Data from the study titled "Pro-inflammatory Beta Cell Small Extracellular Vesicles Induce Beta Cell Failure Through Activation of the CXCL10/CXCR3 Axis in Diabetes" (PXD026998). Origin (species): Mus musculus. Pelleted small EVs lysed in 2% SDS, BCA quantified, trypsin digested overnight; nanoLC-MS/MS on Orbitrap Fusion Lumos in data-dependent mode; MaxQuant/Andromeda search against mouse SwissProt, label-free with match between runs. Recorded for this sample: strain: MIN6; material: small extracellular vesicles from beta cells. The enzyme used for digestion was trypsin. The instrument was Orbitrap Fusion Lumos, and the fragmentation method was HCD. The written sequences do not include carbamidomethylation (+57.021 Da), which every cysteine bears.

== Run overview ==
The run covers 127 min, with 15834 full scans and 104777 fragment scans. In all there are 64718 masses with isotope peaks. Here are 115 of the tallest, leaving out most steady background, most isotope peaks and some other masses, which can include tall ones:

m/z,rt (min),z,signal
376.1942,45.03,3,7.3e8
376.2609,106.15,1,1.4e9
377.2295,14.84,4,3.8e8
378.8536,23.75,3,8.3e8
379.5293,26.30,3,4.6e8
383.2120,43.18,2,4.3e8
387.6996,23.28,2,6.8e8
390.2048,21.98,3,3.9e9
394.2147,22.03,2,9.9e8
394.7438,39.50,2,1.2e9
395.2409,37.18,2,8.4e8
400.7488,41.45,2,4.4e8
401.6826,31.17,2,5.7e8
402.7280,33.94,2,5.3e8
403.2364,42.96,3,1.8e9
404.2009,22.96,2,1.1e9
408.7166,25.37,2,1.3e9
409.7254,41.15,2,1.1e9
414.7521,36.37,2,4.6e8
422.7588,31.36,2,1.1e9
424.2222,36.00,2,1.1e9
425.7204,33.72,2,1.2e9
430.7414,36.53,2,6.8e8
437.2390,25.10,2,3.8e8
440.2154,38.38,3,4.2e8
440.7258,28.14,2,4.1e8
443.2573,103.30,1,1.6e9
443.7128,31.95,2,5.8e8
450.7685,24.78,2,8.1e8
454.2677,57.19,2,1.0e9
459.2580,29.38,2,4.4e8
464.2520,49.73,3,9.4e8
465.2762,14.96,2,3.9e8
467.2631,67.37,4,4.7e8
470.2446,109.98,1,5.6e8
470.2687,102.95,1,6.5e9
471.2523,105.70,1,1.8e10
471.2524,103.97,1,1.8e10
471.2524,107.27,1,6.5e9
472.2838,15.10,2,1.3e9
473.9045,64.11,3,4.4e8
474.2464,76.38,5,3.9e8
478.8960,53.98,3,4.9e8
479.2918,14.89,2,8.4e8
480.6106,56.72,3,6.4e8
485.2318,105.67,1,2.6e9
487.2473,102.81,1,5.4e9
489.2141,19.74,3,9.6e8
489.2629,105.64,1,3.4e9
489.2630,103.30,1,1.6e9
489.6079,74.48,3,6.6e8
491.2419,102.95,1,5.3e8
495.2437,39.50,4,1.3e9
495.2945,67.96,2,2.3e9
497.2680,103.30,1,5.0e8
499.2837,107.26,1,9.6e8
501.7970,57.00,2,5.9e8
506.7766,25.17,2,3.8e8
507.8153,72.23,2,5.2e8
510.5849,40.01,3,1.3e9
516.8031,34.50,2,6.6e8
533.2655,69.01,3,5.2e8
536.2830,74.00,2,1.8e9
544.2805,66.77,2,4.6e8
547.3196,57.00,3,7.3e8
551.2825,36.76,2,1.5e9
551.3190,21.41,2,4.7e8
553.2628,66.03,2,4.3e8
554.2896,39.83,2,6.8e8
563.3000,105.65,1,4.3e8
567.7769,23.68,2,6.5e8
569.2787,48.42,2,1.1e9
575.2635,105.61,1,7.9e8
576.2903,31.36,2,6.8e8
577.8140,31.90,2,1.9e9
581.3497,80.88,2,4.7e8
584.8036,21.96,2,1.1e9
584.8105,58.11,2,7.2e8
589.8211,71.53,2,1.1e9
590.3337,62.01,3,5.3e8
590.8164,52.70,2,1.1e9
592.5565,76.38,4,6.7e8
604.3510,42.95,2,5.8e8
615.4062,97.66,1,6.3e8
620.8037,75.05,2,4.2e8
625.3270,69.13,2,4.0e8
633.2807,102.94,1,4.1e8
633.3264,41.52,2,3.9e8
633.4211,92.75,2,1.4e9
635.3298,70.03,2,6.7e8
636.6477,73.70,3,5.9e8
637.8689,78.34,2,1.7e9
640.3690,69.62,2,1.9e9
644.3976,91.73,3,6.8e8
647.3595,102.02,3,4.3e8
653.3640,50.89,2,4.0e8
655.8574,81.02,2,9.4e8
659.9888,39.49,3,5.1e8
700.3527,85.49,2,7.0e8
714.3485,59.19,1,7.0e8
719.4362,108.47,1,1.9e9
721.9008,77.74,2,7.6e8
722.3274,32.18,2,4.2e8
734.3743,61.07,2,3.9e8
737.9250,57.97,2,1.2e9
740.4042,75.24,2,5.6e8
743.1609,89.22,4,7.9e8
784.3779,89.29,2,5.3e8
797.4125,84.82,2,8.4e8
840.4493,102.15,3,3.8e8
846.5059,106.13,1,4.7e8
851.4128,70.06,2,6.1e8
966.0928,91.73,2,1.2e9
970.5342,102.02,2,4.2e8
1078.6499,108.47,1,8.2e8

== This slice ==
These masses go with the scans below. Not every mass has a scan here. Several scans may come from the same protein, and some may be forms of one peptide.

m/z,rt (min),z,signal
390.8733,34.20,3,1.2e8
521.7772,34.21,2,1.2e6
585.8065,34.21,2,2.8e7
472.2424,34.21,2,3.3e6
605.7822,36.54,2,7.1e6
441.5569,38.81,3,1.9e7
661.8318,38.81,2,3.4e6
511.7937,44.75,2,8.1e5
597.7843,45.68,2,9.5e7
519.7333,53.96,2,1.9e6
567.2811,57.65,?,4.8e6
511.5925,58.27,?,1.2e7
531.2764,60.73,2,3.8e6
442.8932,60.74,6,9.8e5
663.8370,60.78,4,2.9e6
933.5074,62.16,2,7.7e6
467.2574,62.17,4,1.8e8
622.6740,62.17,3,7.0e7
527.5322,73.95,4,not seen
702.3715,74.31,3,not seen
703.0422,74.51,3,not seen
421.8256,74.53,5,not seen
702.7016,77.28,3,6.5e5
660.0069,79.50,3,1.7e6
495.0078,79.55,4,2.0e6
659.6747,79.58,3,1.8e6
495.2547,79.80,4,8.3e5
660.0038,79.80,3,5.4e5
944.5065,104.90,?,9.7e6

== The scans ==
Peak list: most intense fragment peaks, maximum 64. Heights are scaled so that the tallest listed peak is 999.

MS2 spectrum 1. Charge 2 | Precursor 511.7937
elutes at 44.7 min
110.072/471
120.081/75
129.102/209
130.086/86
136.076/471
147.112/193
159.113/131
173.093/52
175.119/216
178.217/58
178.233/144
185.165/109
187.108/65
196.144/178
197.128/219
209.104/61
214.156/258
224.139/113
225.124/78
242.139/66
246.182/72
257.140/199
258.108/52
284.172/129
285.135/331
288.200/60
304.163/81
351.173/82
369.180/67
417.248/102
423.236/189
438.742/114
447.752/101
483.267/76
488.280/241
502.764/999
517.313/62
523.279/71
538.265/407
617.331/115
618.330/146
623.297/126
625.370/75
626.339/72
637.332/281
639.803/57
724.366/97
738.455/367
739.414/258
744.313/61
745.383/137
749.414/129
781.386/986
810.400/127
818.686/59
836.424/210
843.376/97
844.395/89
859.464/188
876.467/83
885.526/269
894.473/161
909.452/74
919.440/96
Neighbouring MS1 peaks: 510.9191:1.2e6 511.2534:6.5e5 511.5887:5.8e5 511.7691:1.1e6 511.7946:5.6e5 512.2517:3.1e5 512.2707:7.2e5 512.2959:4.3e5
Proposed peptide: HFLVELHK
Estimated probability: 99%
Other contenders: none
Source protein: Neuroendocrine convertase 2 (Pcsk2, P21661)
Peaks accounted for: y1 at 147.112, y2 at 284.172, y5 at 625.370, y6 at 738.455, y7 at 885.526, b2 at 285.135, b5 at 626.339, b6 at 739.414, b7 at 876.467, b7^2+ at 438.742, y1-18 at 129.102, y1-17 at 130.086, a2 at 257.140, Imm-H at 110.072, Imm-F at 120.081

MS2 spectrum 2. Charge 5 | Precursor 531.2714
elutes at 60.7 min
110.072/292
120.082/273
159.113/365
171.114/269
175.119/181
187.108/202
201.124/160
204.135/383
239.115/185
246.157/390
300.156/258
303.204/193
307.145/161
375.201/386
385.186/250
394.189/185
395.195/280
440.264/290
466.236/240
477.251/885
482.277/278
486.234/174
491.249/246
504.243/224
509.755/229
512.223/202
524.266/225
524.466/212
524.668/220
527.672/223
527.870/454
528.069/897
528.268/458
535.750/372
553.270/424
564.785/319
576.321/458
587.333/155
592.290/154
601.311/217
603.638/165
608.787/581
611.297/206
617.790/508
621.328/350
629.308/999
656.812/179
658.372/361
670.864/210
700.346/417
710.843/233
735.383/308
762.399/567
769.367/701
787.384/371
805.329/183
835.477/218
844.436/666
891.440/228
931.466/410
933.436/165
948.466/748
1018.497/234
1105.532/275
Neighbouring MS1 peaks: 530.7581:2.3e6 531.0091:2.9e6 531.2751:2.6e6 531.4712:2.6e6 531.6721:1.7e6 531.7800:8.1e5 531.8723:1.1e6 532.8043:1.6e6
Proposed peptide: ERPVFTNHFLVELHKDGEEEAR
Estimated probability: 99%
Other contenders: none
Source protein: Neuroendocrine convertase 2 (Pcsk2, P21661)
Peaks accounted for: y1 at 175.119, y2 at 246.157, y3 at 375.201, y4 at 504.243, y7 at 805.329, y8 at 933.436, y9^2+ at 535.750, y10^2+ at 592.290, y10^3+ at 395.195, y11^2+ at 656.812, y15^3+ at 603.638, b4 at 482.277, b7 at 844.436, b8^2+ at 491.249, b9^2+ at 564.785, b10^2+ at 621.328, b11^2+ at 670.864, b12^2+ at 735.383, y4-18 at 486.234, precursor-18^5+ at 527.672, precursor-17^5+ at 527.870, Imm-H at 110.072, Imm-F at 120.082, precursor-17^5+ 13C at 528.069, precursor-17^5+ 13C2 at 528.268

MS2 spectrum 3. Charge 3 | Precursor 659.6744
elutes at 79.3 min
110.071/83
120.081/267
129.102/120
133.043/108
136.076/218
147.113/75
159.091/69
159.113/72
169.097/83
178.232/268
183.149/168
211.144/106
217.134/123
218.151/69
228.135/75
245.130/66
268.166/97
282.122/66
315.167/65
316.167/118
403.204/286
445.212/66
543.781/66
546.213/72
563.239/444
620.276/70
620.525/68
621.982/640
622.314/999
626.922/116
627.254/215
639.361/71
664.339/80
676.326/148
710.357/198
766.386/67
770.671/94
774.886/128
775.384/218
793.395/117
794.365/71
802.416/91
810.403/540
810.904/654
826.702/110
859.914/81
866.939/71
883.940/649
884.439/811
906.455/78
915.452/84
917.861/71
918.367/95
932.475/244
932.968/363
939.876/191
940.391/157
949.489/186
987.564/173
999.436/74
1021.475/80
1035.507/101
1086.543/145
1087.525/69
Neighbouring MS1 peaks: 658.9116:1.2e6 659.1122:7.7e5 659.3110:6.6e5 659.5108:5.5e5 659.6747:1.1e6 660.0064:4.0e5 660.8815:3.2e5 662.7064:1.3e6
Proposed peptide: LPFAEGLYHFYHNGLAK
Estimated probability: 99%
Other contenders: none
Source protein: Neuroendocrine convertase 2 (Pcsk2, P21661)
Peaks accounted for: y1 at 147.113, y2 at 218.151, y6 at 639.361, y7 at 802.416, y8 at 949.489, y9 at 1086.543, y9^2+ at 543.781, y12^2+ at 710.357, y13^2+ at 774.886, y14^2+ at 810.403, y15^2+ at 883.940, y16^2+ at 932.475, y16^3+ at 621.982, b2 at 211.144, y1-18 at 129.102, a2 at 183.149, int PFA at 316.167, int PFAE at 445.212, Imm-H at 110.071, Imm-F at 120.081, Imm-Y at 136.076, y16^3+ 13C at 622.314, y13^2+ 13C at 775.384, y14^2+ 13C at 810.904, y15^2+ 13C at 884.439, y16^2+ 13C at 932.968

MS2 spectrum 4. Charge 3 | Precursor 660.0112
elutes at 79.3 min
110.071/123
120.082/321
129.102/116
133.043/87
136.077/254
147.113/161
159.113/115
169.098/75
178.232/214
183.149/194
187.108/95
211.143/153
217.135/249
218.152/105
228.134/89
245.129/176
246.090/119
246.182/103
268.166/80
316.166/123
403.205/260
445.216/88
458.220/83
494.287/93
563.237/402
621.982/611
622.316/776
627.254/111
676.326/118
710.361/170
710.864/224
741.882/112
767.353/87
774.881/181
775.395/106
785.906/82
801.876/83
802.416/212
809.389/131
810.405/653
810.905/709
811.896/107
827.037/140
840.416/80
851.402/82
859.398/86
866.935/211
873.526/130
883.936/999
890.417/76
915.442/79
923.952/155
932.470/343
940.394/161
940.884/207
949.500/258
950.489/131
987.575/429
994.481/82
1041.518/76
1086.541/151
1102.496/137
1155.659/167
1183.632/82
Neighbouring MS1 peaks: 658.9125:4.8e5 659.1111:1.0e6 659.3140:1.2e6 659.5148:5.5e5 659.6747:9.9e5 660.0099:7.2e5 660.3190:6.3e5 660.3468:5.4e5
Proposed peptide: LPFAEGLYHFYHNGLAK picked at isotope +1
Estimated probability: 99%
Other contenders: none
Source protein: Neuroendocrine convertase 2 (Pcsk2, P21661)
Peaks accounted for: y1 at 147.113, y2 at 218.152, y7 at 802.416, y8 at 949.500, y9 at 1086.541, y12^2+ at 710.361, y13^2+ at 774.881, y14^2+ at 810.405, y15^2+ at 883.936, y16^2+ at 932.470, b2 at 211.143, y1-18 at 129.102, y14-17^2+ at 801.876, y16-17^2+ at 923.952, a2 at 183.149, int PFA at 316.166, Imm-H at 110.071, Imm-F at 120.082, Imm-Y at 136.077, y12^2+ 13C at 710.864, y14^2+ 13C at 810.905

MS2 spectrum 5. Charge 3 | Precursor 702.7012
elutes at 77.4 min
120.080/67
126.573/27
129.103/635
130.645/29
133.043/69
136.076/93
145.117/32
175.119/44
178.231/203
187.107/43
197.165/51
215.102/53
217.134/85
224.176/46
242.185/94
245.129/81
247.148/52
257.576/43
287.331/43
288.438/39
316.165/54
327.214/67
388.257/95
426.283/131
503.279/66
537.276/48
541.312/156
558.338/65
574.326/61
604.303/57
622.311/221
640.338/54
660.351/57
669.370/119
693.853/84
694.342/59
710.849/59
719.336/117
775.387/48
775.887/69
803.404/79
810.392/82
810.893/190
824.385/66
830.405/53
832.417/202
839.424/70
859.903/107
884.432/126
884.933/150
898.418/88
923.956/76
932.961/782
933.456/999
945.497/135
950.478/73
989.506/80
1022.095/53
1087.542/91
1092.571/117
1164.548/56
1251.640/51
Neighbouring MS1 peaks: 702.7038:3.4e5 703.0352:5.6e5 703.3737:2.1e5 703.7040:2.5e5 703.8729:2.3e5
Proposed peptide: KLPFAEGLYHFYHN[Deamidated]GLAK
Estimated probability: 98%
Other contenders: none
Source protein: Neuroendocrine convertase 2 (Pcsk2, P21661)
Peaks accounted for: y4 at 388.257, y5 at 503.279, y6 at 640.338, y7 at 803.404, y8 at 950.478, y9 at 1087.542, y12^2+ at 710.849, y13^2+ at 775.387, y14^2+ at 810.893, y15^2+ at 884.432, y16^2+ at 932.961, y16^3+ at 622.311, y17^2+ at 989.506, b2 at 242.185, y1-18 at 129.103, y8-17 at 933.456, y16-18^2+ at 923.956, b2-18 at 224.176, b6-17 at 669.370, int PF-28 at 217.134, int PF at 245.129, int PFA at 316.165, Imm-F at 120.080, Imm-Y at 136.076, y13^2+ 13C at 775.887, y15^2+ 13C at 884.933

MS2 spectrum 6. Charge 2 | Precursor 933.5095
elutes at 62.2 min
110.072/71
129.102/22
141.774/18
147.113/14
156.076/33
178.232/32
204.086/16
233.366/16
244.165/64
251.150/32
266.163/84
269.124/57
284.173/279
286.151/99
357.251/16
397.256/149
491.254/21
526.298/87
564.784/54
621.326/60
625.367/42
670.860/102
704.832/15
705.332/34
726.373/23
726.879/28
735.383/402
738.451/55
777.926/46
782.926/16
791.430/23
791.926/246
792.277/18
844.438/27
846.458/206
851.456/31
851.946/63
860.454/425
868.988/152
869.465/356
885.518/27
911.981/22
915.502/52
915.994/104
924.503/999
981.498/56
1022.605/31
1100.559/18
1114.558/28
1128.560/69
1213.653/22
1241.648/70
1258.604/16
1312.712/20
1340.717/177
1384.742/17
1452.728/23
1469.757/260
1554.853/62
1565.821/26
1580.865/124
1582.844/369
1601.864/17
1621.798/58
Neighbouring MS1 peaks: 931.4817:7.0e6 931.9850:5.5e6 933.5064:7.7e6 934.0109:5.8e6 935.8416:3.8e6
Against scan 2, the neutral mass is about 786.32 Da lighter. Recurring here: scan 2's b7, b8^2+, b9^2+, b10^2+, b11^2+ and b12^2+.
Proposed peptide: ERPVFTNHFLVELHK
Estimated probability: 99%
Other contenders: none
Source protein: Neuroendocrine convertase 2 (Pcsk2, P21661)
Peaks accounted for: y1 at 147.113, y2 at 284.173, y3 at 397.256, y4 at 526.298, y5 at 625.367, y6 at 738.451, y7 at 885.518, y11 at 1384.742, y13 at 1580.865, y14^2+ at 868.988, b2 at 286.151, b7 at 844.438, b8 at 981.498, b8^2+ at 491.254, b9 at 1128.560, b9^2+ at 564.784, b10 at 1241.648, b10^2+ at 621.326, b11 at 1340.717, b11^2+ at 670.860, b12 at 1469.757, b12^2+ at 735.383, b13 at 1582.844, b13^2+ at 791.926, b14^2+ at 860.454, y1-18 at 129.102, y2-18 at 266.163, b2-17 at 269.124, b12-17 at 1452.728, b12-18^2+ at 726.373, b13-17 at 1565.821, b13-18^2+ at 782.926, b14-18^2+ at 851.456, b14-17^2+ at 851.946, a9 at 1100.559, a10 at 1213.653, a11 at 1312.712, a13 at 1554.853, precursor-18^2+ at 924.503, int LH at 251.150, Imm-H at 110.072, b12-18^2+ 13C at 726.879

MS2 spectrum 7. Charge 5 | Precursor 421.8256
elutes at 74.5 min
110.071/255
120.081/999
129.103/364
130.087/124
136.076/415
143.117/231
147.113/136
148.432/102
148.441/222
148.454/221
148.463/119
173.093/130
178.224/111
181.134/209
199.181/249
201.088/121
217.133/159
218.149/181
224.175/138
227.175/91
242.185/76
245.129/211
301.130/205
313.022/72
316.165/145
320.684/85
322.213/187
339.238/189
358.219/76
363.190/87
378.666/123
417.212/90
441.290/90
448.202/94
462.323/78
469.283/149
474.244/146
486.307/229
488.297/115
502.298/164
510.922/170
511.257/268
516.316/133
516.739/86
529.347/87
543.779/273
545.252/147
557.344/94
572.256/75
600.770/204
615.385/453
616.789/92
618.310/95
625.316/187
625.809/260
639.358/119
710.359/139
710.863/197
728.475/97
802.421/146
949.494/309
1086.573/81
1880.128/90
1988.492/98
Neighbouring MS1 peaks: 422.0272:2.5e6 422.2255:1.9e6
Against scan 5, the neutral mass is about 0.99 Da lighter. The peaks in common include scan 5's b2. Moved by the same mass, divided by the ion's charge: that scan's y5 to 502.298, y6 to 639.358, y7 to 802.421, y8 to 949.494, y12^2+ to 710.359.
Proposed peptide: KLPFAEGLYHFYHNGLAK
Estimated probability: 99%
Other contenders: none
Source protein: Neuroendocrine convertase 2 (Pcsk2, P21661)
Peaks accounted for: y1 at 147.113, y2 at 218.149, y5 at 502.298, y6 at 639.358, y7 at 802.421, y8 at 949.494, y9^2+ at 543.779, y10^2+ at 625.316, y10^3+ at 417.212, y12^2+ at 710.359, b2 at 242.185, b3 at 339.238, b4 at 486.307, b5 at 557.344, y1-18 at 129.103, y1-17 at 130.087, y10-17^2+ at 616.789, b2-18 at 224.175, b3-17 at 322.213, b4-17 at 469.283, a5 at 529.347, int AE-28 at 173.093, int AE at 201.088, int PF-28 at 217.133, int PF at 245.129, int YH at 301.130, int PFA at 316.165, int YHF at 448.202, Imm-H at 110.071, Imm-F at 120.081, Imm-Y at 136.076, y12^2+ 13C at 710.863

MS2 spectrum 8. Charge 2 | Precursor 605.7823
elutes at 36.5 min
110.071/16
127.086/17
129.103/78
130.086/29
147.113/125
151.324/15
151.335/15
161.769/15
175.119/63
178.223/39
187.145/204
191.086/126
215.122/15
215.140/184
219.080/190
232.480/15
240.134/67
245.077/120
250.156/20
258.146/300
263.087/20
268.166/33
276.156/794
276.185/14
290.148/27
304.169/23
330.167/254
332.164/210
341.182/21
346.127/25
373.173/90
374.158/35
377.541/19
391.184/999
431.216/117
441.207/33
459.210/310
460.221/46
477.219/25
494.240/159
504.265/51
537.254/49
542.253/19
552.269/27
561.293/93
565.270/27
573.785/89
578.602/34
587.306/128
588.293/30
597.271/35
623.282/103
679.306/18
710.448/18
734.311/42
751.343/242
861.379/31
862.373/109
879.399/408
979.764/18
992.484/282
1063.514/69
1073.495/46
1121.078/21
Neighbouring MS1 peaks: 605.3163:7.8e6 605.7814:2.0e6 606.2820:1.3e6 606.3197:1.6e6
Proposed peptide: M[Oxidation]ALQQEGFDR
Estimated probability: 99%
Other contenders: none
Source protein: Neuroendocrine convertase 2 (Pcsk2, P21661)
Peaks accounted for: y1 at 175.119, y2 at 290.148, y4 at 494.240, y5 at 623.282, y6 at 751.343, y7 at 879.399, y8 at 992.484, y9 at 1063.514, b2 at 219.080, b3 at 332.164, b4 at 460.221, y6-17 at 734.311, y7-18 at 861.379, y7-17 at 862.373, b3-64 at 268.166, a2 at 191.086, a3 at 304.169, precursor-64^2+ at 573.785, precursor-17^2+ at 597.271

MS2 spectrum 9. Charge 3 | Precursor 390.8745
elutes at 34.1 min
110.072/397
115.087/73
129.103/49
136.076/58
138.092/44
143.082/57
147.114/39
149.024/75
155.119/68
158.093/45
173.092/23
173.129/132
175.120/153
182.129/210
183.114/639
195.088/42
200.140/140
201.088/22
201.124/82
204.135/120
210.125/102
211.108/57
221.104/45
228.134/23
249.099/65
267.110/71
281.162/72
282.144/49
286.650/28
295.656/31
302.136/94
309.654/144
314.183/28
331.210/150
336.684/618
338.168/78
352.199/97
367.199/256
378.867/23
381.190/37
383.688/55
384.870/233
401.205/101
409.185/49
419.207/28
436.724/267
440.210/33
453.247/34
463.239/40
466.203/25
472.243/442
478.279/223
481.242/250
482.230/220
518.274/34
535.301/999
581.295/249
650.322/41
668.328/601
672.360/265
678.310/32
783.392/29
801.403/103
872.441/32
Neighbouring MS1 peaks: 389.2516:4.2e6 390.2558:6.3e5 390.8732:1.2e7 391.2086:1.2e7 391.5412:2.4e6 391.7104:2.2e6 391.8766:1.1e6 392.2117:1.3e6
Proposed peptide: QVAAEHGFGVR
Estimated probability: 99%
Other contenders: none
Source protein: Neuroendocrine convertase 2 (Pcsk2, P21661)
Peaks accounted for: y1 at 175.120, y3 at 331.210, y4 at 478.279, y5 at 535.301, y6 at 672.360, y6^2+ at 336.684, y7 at 801.403, y7^2+ at 401.205, y8 at 872.441, y8^2+ at 436.724, y9^2+ at 472.243, b2 at 228.134, y1-17 at 158.093, y3-17 at 314.183, y5-17 at 518.274, y7-18 at 783.392, y9-18^2+ at 463.239, b2-18 at 210.125, b2-17 at 211.108, b3-18 at 281.162, b3-17 at 282.144, b4-18 at 352.199, b5-18 at 481.242, b5-17 at 482.230, b6-18^2+ at 309.654, b7-18^2+ at 338.168, b9-18^2+ at 440.210, a2 at 200.140, precursor-18^3+ at 384.870, int AA-28 at 115.087, int AA at 143.082, int AE-28 at 173.092, int HG at 195.088, int AE at 201.088, int EH-18 at 249.099, int EH at 267.110, int AAEH at 409.185, Imm-H at 110.072

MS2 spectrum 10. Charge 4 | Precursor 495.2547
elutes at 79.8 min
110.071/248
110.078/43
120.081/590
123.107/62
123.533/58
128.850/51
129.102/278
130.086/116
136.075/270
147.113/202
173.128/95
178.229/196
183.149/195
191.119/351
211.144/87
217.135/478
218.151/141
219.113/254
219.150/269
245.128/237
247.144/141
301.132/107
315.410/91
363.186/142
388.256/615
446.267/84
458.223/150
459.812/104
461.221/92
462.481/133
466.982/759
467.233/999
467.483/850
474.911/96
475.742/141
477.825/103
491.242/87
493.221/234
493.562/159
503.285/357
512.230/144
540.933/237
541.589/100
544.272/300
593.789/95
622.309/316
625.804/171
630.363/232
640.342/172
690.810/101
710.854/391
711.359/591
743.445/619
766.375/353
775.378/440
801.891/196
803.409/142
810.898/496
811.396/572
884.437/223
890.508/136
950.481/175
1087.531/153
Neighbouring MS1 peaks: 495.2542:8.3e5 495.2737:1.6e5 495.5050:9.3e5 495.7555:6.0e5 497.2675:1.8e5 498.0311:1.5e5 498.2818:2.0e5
Relative to scan 3, this peptide measures about 0.99 Da heavier. Recurring here: that scan's b2, y1 and y2. Moved by the same mass, divided by the ion's charge: that scan's y6 to 640.342, y7 to 803.409, y8 to 950.481, y9 to 1087.531, y9^2+ to 544.272.
Proposed peptide: LPFAEGLYHFYHN[Deamidated]GLAK
Estimated probability: 99%
Other contenders: none
Source protein: Neuroendocrine convertase 2 (Pcsk2, P21661)
Peaks accounted for: y1 at 147.113, y2 at 218.151, y4 at 388.256, y5 at 503.285, y6 at 640.342, y7 at 803.409, y8 at 950.481, y8^2+ at 475.742, y9 at 1087.531, y9^2+ at 544.272, y9^3+ at 363.186, y10^2+ at 625.804, y12^2+ at 710.854, y13^2+ at 775.378, y14^2+ at 810.898, y14^3+ at 540.933, y15^2+ at 884.437, y16^3+ at 622.309, y16^4+ at 466.982, b2 at 211.144, y1-18 at 129.102, y1-17 at 130.086, y8-17^2+ at 467.233, y13-18^2+ at 766.375, y14-18^2+ at 801.891, a2 at 183.149, int FA-28 at 191.119, int PF-28 at 217.135, int FA at 219.113, int PF at 245.128, int YH at 301.132, Imm-H at 110.071, Imm-F at 120.081, Imm-Y at 136.075, y12^2+ 13C at 711.359, y14^2+ 13C at 811.396

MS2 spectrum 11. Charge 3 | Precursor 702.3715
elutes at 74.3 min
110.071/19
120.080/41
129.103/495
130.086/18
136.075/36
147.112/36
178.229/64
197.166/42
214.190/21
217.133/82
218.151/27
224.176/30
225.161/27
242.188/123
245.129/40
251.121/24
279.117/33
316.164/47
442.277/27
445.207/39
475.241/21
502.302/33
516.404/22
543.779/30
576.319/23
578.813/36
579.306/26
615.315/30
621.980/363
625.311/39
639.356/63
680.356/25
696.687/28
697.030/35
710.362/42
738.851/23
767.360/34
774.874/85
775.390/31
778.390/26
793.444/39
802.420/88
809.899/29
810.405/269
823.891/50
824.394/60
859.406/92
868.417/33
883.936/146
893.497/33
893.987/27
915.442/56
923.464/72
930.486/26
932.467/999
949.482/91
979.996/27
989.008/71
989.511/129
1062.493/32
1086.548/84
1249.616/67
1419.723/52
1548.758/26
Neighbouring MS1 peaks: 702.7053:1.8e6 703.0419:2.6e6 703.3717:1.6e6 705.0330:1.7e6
The same neutral mass as scan 7, at another charge and at about the same time. The peaks in common include that scan's y2, y5, y6, y7, y8, y9^2+, y10^2+ and y12^2+.
Proposed peptide: KLPFAEGLYHFYHNGLAK
Estimated probability: 99%
Other contenders: none
Source protein: Neuroendocrine convertase 2 (Pcsk2, P21661)
Peaks accounted for: y1 at 147.112, y2 at 218.151, y5 at 502.302, y6 at 639.356, y7 at 802.420, y8 at 949.482, y8^2+ at 475.241, y9 at 1086.548, y9^2+ at 543.779, y10 at 1249.616, y10^2+ at 625.311, y12 at 1419.723, y12^2+ at 710.362, y13 at 1548.758, y13^2+ at 774.874, y14^2+ at 810.405, y15^2+ at 883.936, y16^2+ at 932.467, y16^3+ at 621.980, y17^2+ at 989.008, b2 at 242.188, b10^2+ at 578.813, b17^2+ at 979.996, y1-18 at 129.103, y1-17 at 130.086, y16-18^2+ at 923.464, b2-18 at 224.176, b2-17 at 225.161, a2 at 214.190, precursor-17^3+ at 696.687, int PF-28 at 217.133, int PF at 245.129, int PFA at 316.164, int PFAE at 445.207, int PFAEGL at 615.315, Imm-H at 110.071, Imm-F at 120.080, Imm-Y at 136.075, y17^2+ 13C at 989.511

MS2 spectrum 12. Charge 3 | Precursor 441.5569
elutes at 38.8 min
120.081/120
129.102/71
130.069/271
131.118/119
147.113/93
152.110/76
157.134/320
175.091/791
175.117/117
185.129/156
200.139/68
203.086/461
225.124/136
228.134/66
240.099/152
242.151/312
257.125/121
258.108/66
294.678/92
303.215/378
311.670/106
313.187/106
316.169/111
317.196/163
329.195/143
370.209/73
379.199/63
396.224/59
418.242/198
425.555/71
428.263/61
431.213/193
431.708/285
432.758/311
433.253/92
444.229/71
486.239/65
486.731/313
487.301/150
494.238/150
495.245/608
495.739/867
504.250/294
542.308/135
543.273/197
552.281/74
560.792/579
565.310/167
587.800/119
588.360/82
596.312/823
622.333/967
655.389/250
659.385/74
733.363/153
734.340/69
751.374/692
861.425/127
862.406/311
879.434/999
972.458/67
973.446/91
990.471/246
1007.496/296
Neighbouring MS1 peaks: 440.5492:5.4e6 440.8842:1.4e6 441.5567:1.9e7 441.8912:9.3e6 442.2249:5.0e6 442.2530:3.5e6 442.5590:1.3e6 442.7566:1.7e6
Proposed peptide: MALQQEGFDRK
Estimated probability: 99%
Other contenders: none
Source protein: Neuroendocrine convertase 2 (Pcsk2, P21661)
Peaks accounted for: y1 at 147.113, y2 at 303.215, y2^2+ at 152.110, y3 at 418.242, y4 at 565.310, y5 at 622.333, y5^2+ at 311.670, y6 at 751.374, y7 at 879.434, y8 at 1007.496, y8^2+ at 504.250, y9^2+ at 560.792, y10^2+ at 596.312, b2 at 203.086, b3 at 316.169, b4 at 444.229, y1-18 at 129.102, y6-18 at 733.363, y7-18 at 861.425, y7-17 at 862.406, y7-18^2+ at 431.213, y7-17^2+ at 431.708, y8-17 at 990.471, y8-18^2+ at 495.245, y8-17^2+ at 495.739, y9-17^2+ at 552.281, y10-17^2+ at 587.800, a2 at 175.091, int AL-28 at 157.134, int AL at 185.129, int QE-18 at 240.099, int LQ at 242.151, int QQ at 257.125, int QE at 258.108, int ALQ at 313.187, int LQQ at 370.209, Imm-F at 120.081
Looks chimeric with: QVLNVGPR/2 at m/z 441.76, with b2 at 228.134, y3 at 329.195, y4 at 428.263, y5 at 542.308, y6 at 655.389

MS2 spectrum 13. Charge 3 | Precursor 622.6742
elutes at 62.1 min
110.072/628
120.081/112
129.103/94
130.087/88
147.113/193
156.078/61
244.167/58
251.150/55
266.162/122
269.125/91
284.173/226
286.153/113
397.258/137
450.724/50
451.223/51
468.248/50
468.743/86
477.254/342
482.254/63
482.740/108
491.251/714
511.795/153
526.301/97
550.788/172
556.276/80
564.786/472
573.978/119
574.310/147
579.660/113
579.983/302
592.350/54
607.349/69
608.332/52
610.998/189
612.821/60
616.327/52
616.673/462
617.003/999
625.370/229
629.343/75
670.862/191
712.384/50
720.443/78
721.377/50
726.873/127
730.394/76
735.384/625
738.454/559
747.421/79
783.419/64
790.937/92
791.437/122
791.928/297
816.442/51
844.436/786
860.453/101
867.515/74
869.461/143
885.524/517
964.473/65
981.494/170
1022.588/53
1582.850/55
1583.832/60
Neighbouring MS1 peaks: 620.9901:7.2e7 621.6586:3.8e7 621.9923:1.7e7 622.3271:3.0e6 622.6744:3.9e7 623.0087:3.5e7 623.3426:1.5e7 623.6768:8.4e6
Same neutral mass as scan 6, at another charge and at about the same time. Shared peaks include scan 6's b14^2+, y1, y2, y3, y4, y5, y6 and y7.
Proposed peptide: ERPVFTNHFLVELHK
Estimated probability: 99%
Other contenders: none
Source protein: Neuroendocrine convertase 2 (Pcsk2, P21661)
Peaks accounted for: y1 at 147.113, y2 at 284.173, y3 at 397.258, y4 at 526.301, y5 at 625.370, y6 at 738.454, y7 at 885.524, y8 at 1022.588, y8^2+ at 511.795, y13^2+ at 790.937, y14^3+ at 579.660, b2 at 286.153, b5 at 629.343, b6 at 730.394, b7 at 844.436, b8 at 981.494, b8^2+ at 491.251, b9^2+ at 564.786, b11^2+ at 670.862, b12^2+ at 735.384, b13 at 1582.850, b13^2+ at 791.928, b14^2+ at 860.453, y1-18 at 129.103, y1-17 at 130.087, y2-18 at 266.162, y6-18 at 720.443, y7-18 at 867.515, b2-17 at 269.125, b6-18 at 712.384, b8-17 at 964.473, b8-17^2+ at 482.740, b9-17^2+ at 556.276, b10-17^2+ at 612.821, b12-17^2+ at 726.873, b13-17^2+ at 783.419, a7 at 816.442, precursor-18^3+ at 616.673, precursor-17^3+ at 617.003, int LH at 251.150, Imm-H at 110.072, Imm-F at 120.081, y13^2+ 13C at 791.437

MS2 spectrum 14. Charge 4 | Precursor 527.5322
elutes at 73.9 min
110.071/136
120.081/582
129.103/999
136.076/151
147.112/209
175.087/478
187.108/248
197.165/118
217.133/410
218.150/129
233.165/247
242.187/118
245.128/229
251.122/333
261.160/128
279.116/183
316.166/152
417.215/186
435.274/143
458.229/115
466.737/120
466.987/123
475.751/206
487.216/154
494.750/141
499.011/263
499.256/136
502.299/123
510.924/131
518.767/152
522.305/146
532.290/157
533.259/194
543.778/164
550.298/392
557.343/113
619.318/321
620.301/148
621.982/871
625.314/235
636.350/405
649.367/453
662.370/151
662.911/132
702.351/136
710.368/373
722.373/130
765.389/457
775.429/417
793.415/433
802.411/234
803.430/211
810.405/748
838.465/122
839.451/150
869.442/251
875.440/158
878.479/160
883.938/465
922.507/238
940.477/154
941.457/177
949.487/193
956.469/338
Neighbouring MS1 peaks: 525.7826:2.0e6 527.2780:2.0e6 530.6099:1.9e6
Proposed peptide: KLPFAEGLYHFYHNGLAK picked at isotope +2
Estimated probability: 99%
Other contenders: none
Source protein: Neuroendocrine convertase 2 (Pcsk2, P21661)
Peaks accounted for: y1 at 147.112, y2 at 218.150, y5 at 502.299, y7 at 802.411, y8 at 949.487, y9^2+ at 543.778, y10^2+ at 625.314, y10^3+ at 417.215, y12^2+ at 710.368, y14^2+ at 810.405, y15^2+ at 883.938, y16^3+ at 621.982, b2 at 242.187, b5 at 557.343, y1-18 at 129.103, y8-17^2+ at 466.737, b8-17 at 839.451, b13-18^2+ at 793.415, int PFA at 316.166, Imm-H at 110.071, Imm-F at 120.081, Imm-Y at 136.076

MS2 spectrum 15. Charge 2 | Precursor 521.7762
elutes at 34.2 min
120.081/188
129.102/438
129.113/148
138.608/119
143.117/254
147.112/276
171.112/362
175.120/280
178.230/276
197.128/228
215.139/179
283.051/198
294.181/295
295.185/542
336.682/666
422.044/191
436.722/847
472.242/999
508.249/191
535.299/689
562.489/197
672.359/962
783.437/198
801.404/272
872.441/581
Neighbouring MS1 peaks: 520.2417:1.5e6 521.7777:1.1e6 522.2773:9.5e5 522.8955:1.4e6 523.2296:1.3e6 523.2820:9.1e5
Against scan 9, the neutral mass is about 128.06 Da lighter. The two peak together, so the shorter may have broken off the longer in the ion source. The peaks in common include that scan's y1, y5, y6, y6^2+, y7, y8, y8^2+ and y9^2+.
Proposed peptide: VAAEHGFGVR
Estimated probability: 99%
Other contenders: none
Source protein: Neuroendocrine convertase 2 (Pcsk2, P21661)
Peaks accounted for: y1 at 175.120, y5 at 535.299, y6 at 672.359, y6^2+ at 336.682, y7 at 801.404, y8 at 872.441, y8^2+ at 436.722, y9^2+ at 472.242, b2 at 171.112, b5 at 508.249, a2 at 143.117, Imm-F at 120.081, Imm-R at 129.113

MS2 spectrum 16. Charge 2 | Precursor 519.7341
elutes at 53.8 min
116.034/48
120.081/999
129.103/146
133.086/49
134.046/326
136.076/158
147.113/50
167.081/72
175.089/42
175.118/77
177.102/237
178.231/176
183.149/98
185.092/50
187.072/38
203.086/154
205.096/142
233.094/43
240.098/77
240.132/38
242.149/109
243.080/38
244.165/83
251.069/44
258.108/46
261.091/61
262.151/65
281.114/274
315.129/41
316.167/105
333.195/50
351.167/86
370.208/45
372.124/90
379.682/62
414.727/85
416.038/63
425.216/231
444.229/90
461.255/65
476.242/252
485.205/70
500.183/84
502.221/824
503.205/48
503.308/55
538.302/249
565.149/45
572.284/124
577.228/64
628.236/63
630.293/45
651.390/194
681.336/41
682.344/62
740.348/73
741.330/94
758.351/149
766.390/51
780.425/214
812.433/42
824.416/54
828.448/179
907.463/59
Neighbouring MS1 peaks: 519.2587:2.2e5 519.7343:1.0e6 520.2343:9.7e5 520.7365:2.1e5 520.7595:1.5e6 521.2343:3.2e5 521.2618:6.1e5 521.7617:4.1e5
Against scan 12, the neutral mass is about 284.20 Da lighter. Recurring here: that scan's b2, b3 and b4. Moved by the same mass: scan 12's y3 to 134.046 (y1 here), y4 to 281.114 (y2 here).
Proposed peptide: MALQQEGFD
Estimated probability: 99%
Other contenders: none
Source protein: Neuroendocrine convertase 2 (Pcsk2, P21661)
Peaks accounted for: y1 at 134.046, y2 at 281.114, b2 at 203.086, b3 at 316.167, b4 at 444.229, b5 at 572.284, b7 at 758.351, y1-18 at 116.034, y5-18 at 577.228, b7-18 at 740.348, b7-17 at 741.330, a2 at 175.089, int QEG at 315.129, int LQQ at 370.208, Imm-F at 120.081

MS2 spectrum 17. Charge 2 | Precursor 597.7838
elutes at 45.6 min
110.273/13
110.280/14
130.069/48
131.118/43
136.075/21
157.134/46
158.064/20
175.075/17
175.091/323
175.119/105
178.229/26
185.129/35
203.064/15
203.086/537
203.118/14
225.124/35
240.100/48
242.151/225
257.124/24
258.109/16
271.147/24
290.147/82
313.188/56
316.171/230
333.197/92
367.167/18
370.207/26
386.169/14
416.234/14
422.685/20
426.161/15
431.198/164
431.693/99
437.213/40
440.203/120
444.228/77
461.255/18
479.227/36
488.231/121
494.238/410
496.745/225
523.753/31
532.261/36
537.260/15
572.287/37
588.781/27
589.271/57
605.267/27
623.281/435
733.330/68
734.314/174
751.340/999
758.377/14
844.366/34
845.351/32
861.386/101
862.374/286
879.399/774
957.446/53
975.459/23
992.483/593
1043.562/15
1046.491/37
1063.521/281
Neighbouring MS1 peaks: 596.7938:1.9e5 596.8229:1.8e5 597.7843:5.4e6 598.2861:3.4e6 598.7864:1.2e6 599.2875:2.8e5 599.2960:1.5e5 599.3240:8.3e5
Relative to scan 8, the neutral mass is about 16.00 Da lighter. Recurring here: scan 8's y1, y2, y4, y5, y6, y7, y8 and y9. Shifted by that mass: that scan's b2 to 203.086, b3 to 316.171, b4 to 444.228.
Proposed peptide: MALQQEGFDR
Estimated probability: 99%
Other contenders: none
Source protein: Neuroendocrine convertase 2 (Pcsk2, P21661)
Peaks accounted for: y1 at 175.119, y2 at 290.147, y3 at 437.213, y4 at 494.238, y5 at 623.281, y6 at 751.340, y7 at 879.399, y7^2+ at 440.203, y8 at 992.483, y8^2+ at 496.745, y9 at 1063.521, y9^2+ at 532.261, b2 at 203.086, b3 at 316.171, b4 at 444.228, b5 at 572.287, y5-18 at 605.267, y6-18 at 733.330, y6-17 at 734.314, y6-18^2+ at 367.167, y7-18 at 861.386, y7-17 at 862.374, y7-18^2+ at 431.198, y7-17^2+ at 431.693, y8-17 at 975.459, y8-17^2+ at 488.231, y9-17 at 1046.491, y9-17^2+ at 523.753, a2 at 175.091, a4 at 416.234, precursor-18^2+ at 588.781, precursor-17^2+ at 589.271, int AL-28 at 157.134, int AL at 185.129, int QE-18 at 240.100, int LQ at 242.151, int QQ at 257.124, int QE at 258.109, int ALQ at 313.188, int LQQ at 370.207, int QQE at 386.169

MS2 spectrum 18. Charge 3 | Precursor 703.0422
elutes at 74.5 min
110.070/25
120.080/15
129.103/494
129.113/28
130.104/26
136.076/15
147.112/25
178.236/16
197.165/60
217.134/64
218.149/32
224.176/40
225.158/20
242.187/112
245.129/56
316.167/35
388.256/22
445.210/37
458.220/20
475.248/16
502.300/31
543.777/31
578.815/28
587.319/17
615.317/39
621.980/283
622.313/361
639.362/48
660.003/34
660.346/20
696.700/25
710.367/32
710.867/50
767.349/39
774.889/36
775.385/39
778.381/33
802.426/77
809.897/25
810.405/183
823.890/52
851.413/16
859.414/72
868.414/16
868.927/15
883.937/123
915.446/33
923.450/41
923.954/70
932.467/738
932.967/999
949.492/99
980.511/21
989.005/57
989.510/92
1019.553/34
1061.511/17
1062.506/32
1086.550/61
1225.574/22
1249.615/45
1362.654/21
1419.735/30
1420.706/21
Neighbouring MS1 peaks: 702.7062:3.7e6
Proposed peptide: KLPFAEGLYHFYHNGLAK picked at isotope +2
Estimated probability: 99%
Other contenders: none
Source protein: Neuroendocrine convertase 2 (Pcsk2, P21661)
Peaks accounted for: y1 at 147.112, y2 at 218.149, y4 at 388.256, y5 at 502.300, y6 at 639.362, y7 at 802.426, y8 at 949.492, y8^2+ at 475.248, y9 at 1086.550, y9^2+ at 543.777, y10 at 1249.615, y12 at 1419.735, y12^2+ at 710.367, y13^2+ at 774.889, y14^2+ at 810.405, y15^2+ at 883.937, y16^2+ at 932.467, y16^3+ at 621.980, y17^2+ at 989.005, b2 at 242.187, b9 at 1019.553, b10^2+ at 578.815, b14^2+ at 859.414, y1-18 at 129.103, y16-18^2+ at 923.450, y16-17^2+ at 923.954, b2-18 at 224.176, b2-17 at 225.158, precursor-17^3+ at 696.700, int PF-28 at 217.134, int PF at 245.129, int PFA at 316.167, int PFAE at 445.210, int PFAEGL at 615.317, Imm-H at 110.070, Imm-F at 120.080, Imm-Y at 136.076, y1-18 13C at 130.104, y16^3+ 13C at 622.313, y12^2+ 13C at 710.867, y13^2+ 13C at 775.385, y16^2+ 13C at 932.967, y17^2+ 13C at 989.510

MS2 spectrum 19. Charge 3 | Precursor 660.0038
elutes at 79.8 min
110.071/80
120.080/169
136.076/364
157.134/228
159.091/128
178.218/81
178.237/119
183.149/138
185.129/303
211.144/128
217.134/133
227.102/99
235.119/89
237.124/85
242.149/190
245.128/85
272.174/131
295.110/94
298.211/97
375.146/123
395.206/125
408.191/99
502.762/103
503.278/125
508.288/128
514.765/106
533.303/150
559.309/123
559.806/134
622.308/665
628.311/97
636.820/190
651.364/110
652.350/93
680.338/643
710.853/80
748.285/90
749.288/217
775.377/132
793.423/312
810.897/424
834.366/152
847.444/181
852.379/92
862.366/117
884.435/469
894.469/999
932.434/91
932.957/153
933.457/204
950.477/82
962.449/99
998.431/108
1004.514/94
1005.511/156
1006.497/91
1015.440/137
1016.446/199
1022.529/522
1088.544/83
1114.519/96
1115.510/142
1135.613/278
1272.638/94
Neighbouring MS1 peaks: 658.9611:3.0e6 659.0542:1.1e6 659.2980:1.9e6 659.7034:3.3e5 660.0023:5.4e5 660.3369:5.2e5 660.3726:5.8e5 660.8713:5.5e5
Proposed peptide: LPFAEGLYHFYHN[Deamidated]GLAK
Estimated probability: 50%
Other contenders: something else [50%]
Source protein: Neuroendocrine convertase 2 (Pcsk2, P21661), if the peptide is right
Peaks accounted for: y5 at 503.278, y8 at 950.477, y12^2+ at 710.853, y13^2+ at 775.377, y14^2+ at 810.897, y15^2+ at 884.435, y16^2+ at 932.957, y16^3+ at 622.308, b2 at 211.144, b9^2+ at 514.765, y8-17 at 933.457, a2 at 183.149, int GLA at 242.149, Imm-H at 110.071, Imm-F at 120.080, Imm-Y at 136.076

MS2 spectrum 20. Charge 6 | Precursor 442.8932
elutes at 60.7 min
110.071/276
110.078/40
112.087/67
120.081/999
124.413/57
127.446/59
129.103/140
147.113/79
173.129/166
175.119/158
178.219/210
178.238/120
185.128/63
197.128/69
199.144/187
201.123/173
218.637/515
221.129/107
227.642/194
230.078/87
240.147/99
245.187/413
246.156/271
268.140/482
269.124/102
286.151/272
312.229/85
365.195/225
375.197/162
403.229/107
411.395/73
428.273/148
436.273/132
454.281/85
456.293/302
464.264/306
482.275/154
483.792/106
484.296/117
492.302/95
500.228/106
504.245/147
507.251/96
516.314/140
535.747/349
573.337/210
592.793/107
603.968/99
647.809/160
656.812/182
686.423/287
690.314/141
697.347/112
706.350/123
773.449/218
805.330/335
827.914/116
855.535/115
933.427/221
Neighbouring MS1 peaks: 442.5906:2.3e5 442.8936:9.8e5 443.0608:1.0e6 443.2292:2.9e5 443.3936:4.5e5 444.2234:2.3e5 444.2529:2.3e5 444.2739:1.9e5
Same neutral mass as scan 2, in a different charge state and at about the same time. The peaks in common include that scan's y1, y2, y3, y4, y7, y8, y9^2+ and y11^2+.
Proposed peptide: ERPVFTNHFLVELHKDGEEEAR
Estimated probability: 99%
Other contenders: none
Source protein: Neuroendocrine convertase 2 (Pcsk2, P21661)
Peaks accounted for: y1 at 175.119, y2 at 246.156, y3 at 375.197, y4 at 504.245, y6 at 690.314, y7 at 805.330, y8 at 933.427, y9^2+ at 535.747, y11^2+ at 656.812, y12^2+ at 706.350, b2 at 286.151, b4 at 482.275, y11-18^2+ at 647.809, y12-18^2+ at 697.347, y14-17^2+ at 827.914, b2-18 at 268.140, b2-17 at 269.124, b3-18 at 365.195, b4-18 at 464.264, a4 at 454.281, int PV at 197.128, int FTNH at 500.228, Imm-H at 110.071, Imm-R-17 at 112.087, Imm-F at 120.081

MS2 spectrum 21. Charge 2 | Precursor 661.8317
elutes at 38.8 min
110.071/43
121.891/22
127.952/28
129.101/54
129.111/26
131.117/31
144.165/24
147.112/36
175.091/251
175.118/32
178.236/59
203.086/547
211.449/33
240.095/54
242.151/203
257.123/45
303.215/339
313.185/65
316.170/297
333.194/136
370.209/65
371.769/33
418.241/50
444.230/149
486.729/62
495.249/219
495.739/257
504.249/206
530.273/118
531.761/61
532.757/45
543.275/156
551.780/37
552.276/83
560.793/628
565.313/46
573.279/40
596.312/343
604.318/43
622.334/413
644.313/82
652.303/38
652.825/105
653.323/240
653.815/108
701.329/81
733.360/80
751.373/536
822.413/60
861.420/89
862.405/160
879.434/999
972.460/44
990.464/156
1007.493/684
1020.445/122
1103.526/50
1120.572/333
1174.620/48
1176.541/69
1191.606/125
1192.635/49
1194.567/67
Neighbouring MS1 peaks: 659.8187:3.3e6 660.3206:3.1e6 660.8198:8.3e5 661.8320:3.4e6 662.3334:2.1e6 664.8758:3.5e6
The same neutral mass as scan 12, at another charge and at about the same time. Shared peaks include scan 12's y4, y5, y6, y7, y8, y8^2+, y9^2+ and y10^2+.
Proposed peptide: MALQQEGFDRK
Estimated probability: 99%
Other contenders: none
Source protein: Neuroendocrine convertase 2 (Pcsk2, P21661)
Peaks accounted for: y1 at 147.112, y2 at 303.215, y3 at 418.241, y4 at 565.313, y5 at 622.334, y6 at 751.373, y7 at 879.434, y8 at 1007.493, y8^2+ at 504.249, y9 at 1120.572, y9^2+ at 560.793, y10 at 1191.606, y10^2+ at 596.312, b2 at 203.086, b3 at 316.170, b4 at 444.230, b6 at 701.329, b9 at 1020.445, b10 at 1176.541, y1-18 at 129.101, y5-18 at 604.318, y6-18 at 733.360, y7-18 at 861.420, y7-17 at 862.405, y8-17 at 990.464, y8-18^2+ at 495.249, y8-17^2+ at 495.739, y9-18^2+ at 551.780, y9-17^2+ at 552.276, a2 at 175.091, precursor-18^2+ at 652.825, precursor-17^2+ at 653.323, int LQ at 242.151, int QQ at 257.123, int ALQ at 313.185, int LQQ at 370.209

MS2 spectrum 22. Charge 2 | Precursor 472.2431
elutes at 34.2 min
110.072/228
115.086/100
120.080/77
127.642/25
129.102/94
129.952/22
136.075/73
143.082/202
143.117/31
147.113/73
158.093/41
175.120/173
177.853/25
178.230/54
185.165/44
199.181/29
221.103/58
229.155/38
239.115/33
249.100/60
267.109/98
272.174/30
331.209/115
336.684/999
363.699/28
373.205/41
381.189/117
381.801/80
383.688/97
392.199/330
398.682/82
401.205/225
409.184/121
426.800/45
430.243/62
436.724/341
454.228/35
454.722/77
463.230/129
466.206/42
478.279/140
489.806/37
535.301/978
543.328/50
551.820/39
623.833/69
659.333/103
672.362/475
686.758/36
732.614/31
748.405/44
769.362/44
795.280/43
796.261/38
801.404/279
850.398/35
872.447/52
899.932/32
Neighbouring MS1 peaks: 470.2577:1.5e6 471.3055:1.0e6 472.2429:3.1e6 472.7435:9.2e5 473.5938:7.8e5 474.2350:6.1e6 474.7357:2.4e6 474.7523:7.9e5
Compared with scan 15, the neutral mass is about 99.07 Da lighter. The two peak together, so the shorter may have broken off the longer in the ion source. Recurring here: that scan's y1, y5, y6, y6^2+, y7, y8 and y8^2+. Shifted by that mass: that scan's b5 to 409.184 (b4 here).
Proposed peptide: AAEHGFGVR
Estimated probability: 99%
Other contenders: none
Source protein: Neuroendocrine convertase 2 (Pcsk2, P21661)
Peaks accounted for: y1 at 175.120, y3 at 331.209, y4 at 478.279, y5 at 535.301, y6 at 672.362, y6^2+ at 336.684, y7 at 801.404, y7^2+ at 401.205, y8 at 872.447, y8^2+ at 436.724, b2 at 143.082, b4 at 409.184, b5 at 466.206, b8 at 769.362, y1-17 at 158.093, y7-18^2+ at 392.199, a2 at 115.086, a4 at 381.189, int EH-28 at 239.115, int EH-18 at 249.100, int EH at 267.109, Imm-H at 110.072, Imm-F at 120.080

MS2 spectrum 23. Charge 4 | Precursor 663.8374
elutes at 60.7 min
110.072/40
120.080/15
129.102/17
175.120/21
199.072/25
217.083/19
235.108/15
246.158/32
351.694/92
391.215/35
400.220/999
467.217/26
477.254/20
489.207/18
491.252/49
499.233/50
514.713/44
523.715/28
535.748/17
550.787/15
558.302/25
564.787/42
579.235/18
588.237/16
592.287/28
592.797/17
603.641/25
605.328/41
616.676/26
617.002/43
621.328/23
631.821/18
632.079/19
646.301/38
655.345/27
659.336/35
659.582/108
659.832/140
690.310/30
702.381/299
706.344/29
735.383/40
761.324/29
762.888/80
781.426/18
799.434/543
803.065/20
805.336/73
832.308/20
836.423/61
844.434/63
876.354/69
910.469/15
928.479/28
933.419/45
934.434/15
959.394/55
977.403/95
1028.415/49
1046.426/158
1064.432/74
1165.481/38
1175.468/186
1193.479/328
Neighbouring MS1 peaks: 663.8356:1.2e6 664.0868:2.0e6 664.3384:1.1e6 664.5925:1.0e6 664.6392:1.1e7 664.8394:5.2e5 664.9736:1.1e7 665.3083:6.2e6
The same neutral mass as scan 2, at another charge and at about the same time. Shared peaks include that scan's b12^2+, y1, y2, y7, y8, y9^2+, y10^2+ and y15^3+.
Proposed peptide: ERPVFTNHFLVELHKDGEEEAR
Estimated probability: 99%
Other contenders: none
Source protein: Neuroendocrine convertase 2 (Pcsk2, P21661)
Peaks accounted for: y1 at 175.120, y2 at 246.158, y6 at 690.310, y7 at 805.336, y8 at 933.419, y8^2+ at 467.217, y9^2+ at 535.748, y10^2+ at 592.287, y12^2+ at 706.344, y13^2+ at 762.888, y14^2+ at 836.423, y15^3+ at 603.641, b7 at 844.434, b8^2+ at 491.252, b9^2+ at 564.787, b10^2+ at 621.328, b12^2+ at 735.383, b15^3+ at 616.676, b20^3+ at 803.065, precursor-18^4+ at 659.336, precursor-17^4+ at 659.582, Imm-H at 110.072, Imm-F at 120.080, precursor-17^4+ 13C at 659.832

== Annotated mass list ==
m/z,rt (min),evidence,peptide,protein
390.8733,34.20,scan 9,QVAAEHGFGVR,Pcsk2
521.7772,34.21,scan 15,VAAEHGFGVR,Pcsk2
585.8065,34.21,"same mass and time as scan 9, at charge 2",QVAAEHGFGVR,Pcsk2
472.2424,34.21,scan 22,AAEHGFGVR,Pcsk2
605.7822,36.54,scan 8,M[Oxidation]ALQQEGFDR,Pcsk2
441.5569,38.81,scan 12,MALQQEGFDRK,Pcsk2
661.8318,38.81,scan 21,MALQQEGFDRK,Pcsk2
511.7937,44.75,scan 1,HFLVELHK,Pcsk2
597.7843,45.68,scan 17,MALQQEGFDR,Pcsk2
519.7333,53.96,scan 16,MALQQEGFD,Pcsk2
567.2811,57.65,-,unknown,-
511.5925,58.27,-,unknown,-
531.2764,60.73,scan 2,ERPVFTNHFLVELHKDGEEEAR,Pcsk2
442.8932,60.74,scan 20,ERPVFTNHFLVELHKDGEEEAR,Pcsk2
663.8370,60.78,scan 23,ERPVFTNHFLVELHKDGEEEAR,Pcsk2
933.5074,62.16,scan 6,ERPVFTNHFLVELHK,Pcsk2
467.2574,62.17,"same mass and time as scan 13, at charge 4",ERPVFTNHFLVELHK,Pcsk2
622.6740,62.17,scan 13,ERPVFTNHFLVELHK,Pcsk2
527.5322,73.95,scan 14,KLPFAEGLYHFYHNGLAK picked at isotope +2,Pcsk2
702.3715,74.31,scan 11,KLPFAEGLYHFYHNGLAK,Pcsk2
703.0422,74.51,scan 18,KLPFAEGLYHFYHNGLAK picked at isotope +2,Pcsk2
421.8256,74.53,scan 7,KLPFAEGLYHFYHNGLAK,Pcsk2
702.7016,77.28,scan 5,KLPFAEGLYHFYHN[Deamidated]GLAK,Pcsk2
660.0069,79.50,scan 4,LPFAEGLYHFYHNGLAK picked at isotope +1,Pcsk2
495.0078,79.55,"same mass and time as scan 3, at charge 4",LPFAEGLYHFYHNGLAK,Pcsk2
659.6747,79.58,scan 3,LPFAEGLYHFYHNGLAK,Pcsk2
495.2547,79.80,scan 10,LPFAEGLYHFYHN[Deamidated]GLAK,Pcsk2
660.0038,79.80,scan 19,LPFAEGLYHFYHN[Deamidated]GLAK (only a guess),"Pcsk2, if the peptide is right"
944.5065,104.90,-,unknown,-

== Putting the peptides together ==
- Scans 1, 2, 3, 4, 5, 6, 7, 8, 9, 10, 11, 12, 13, 14, 15, 16, 17, 18, 20, 21, 22 and 23: 11 peptides of Neuroendocrine convertase 2 (Pcsk2, P21661). These scans cover residues 25-75 and 96-106 of its 637 residues. Scan 19 may belong here too.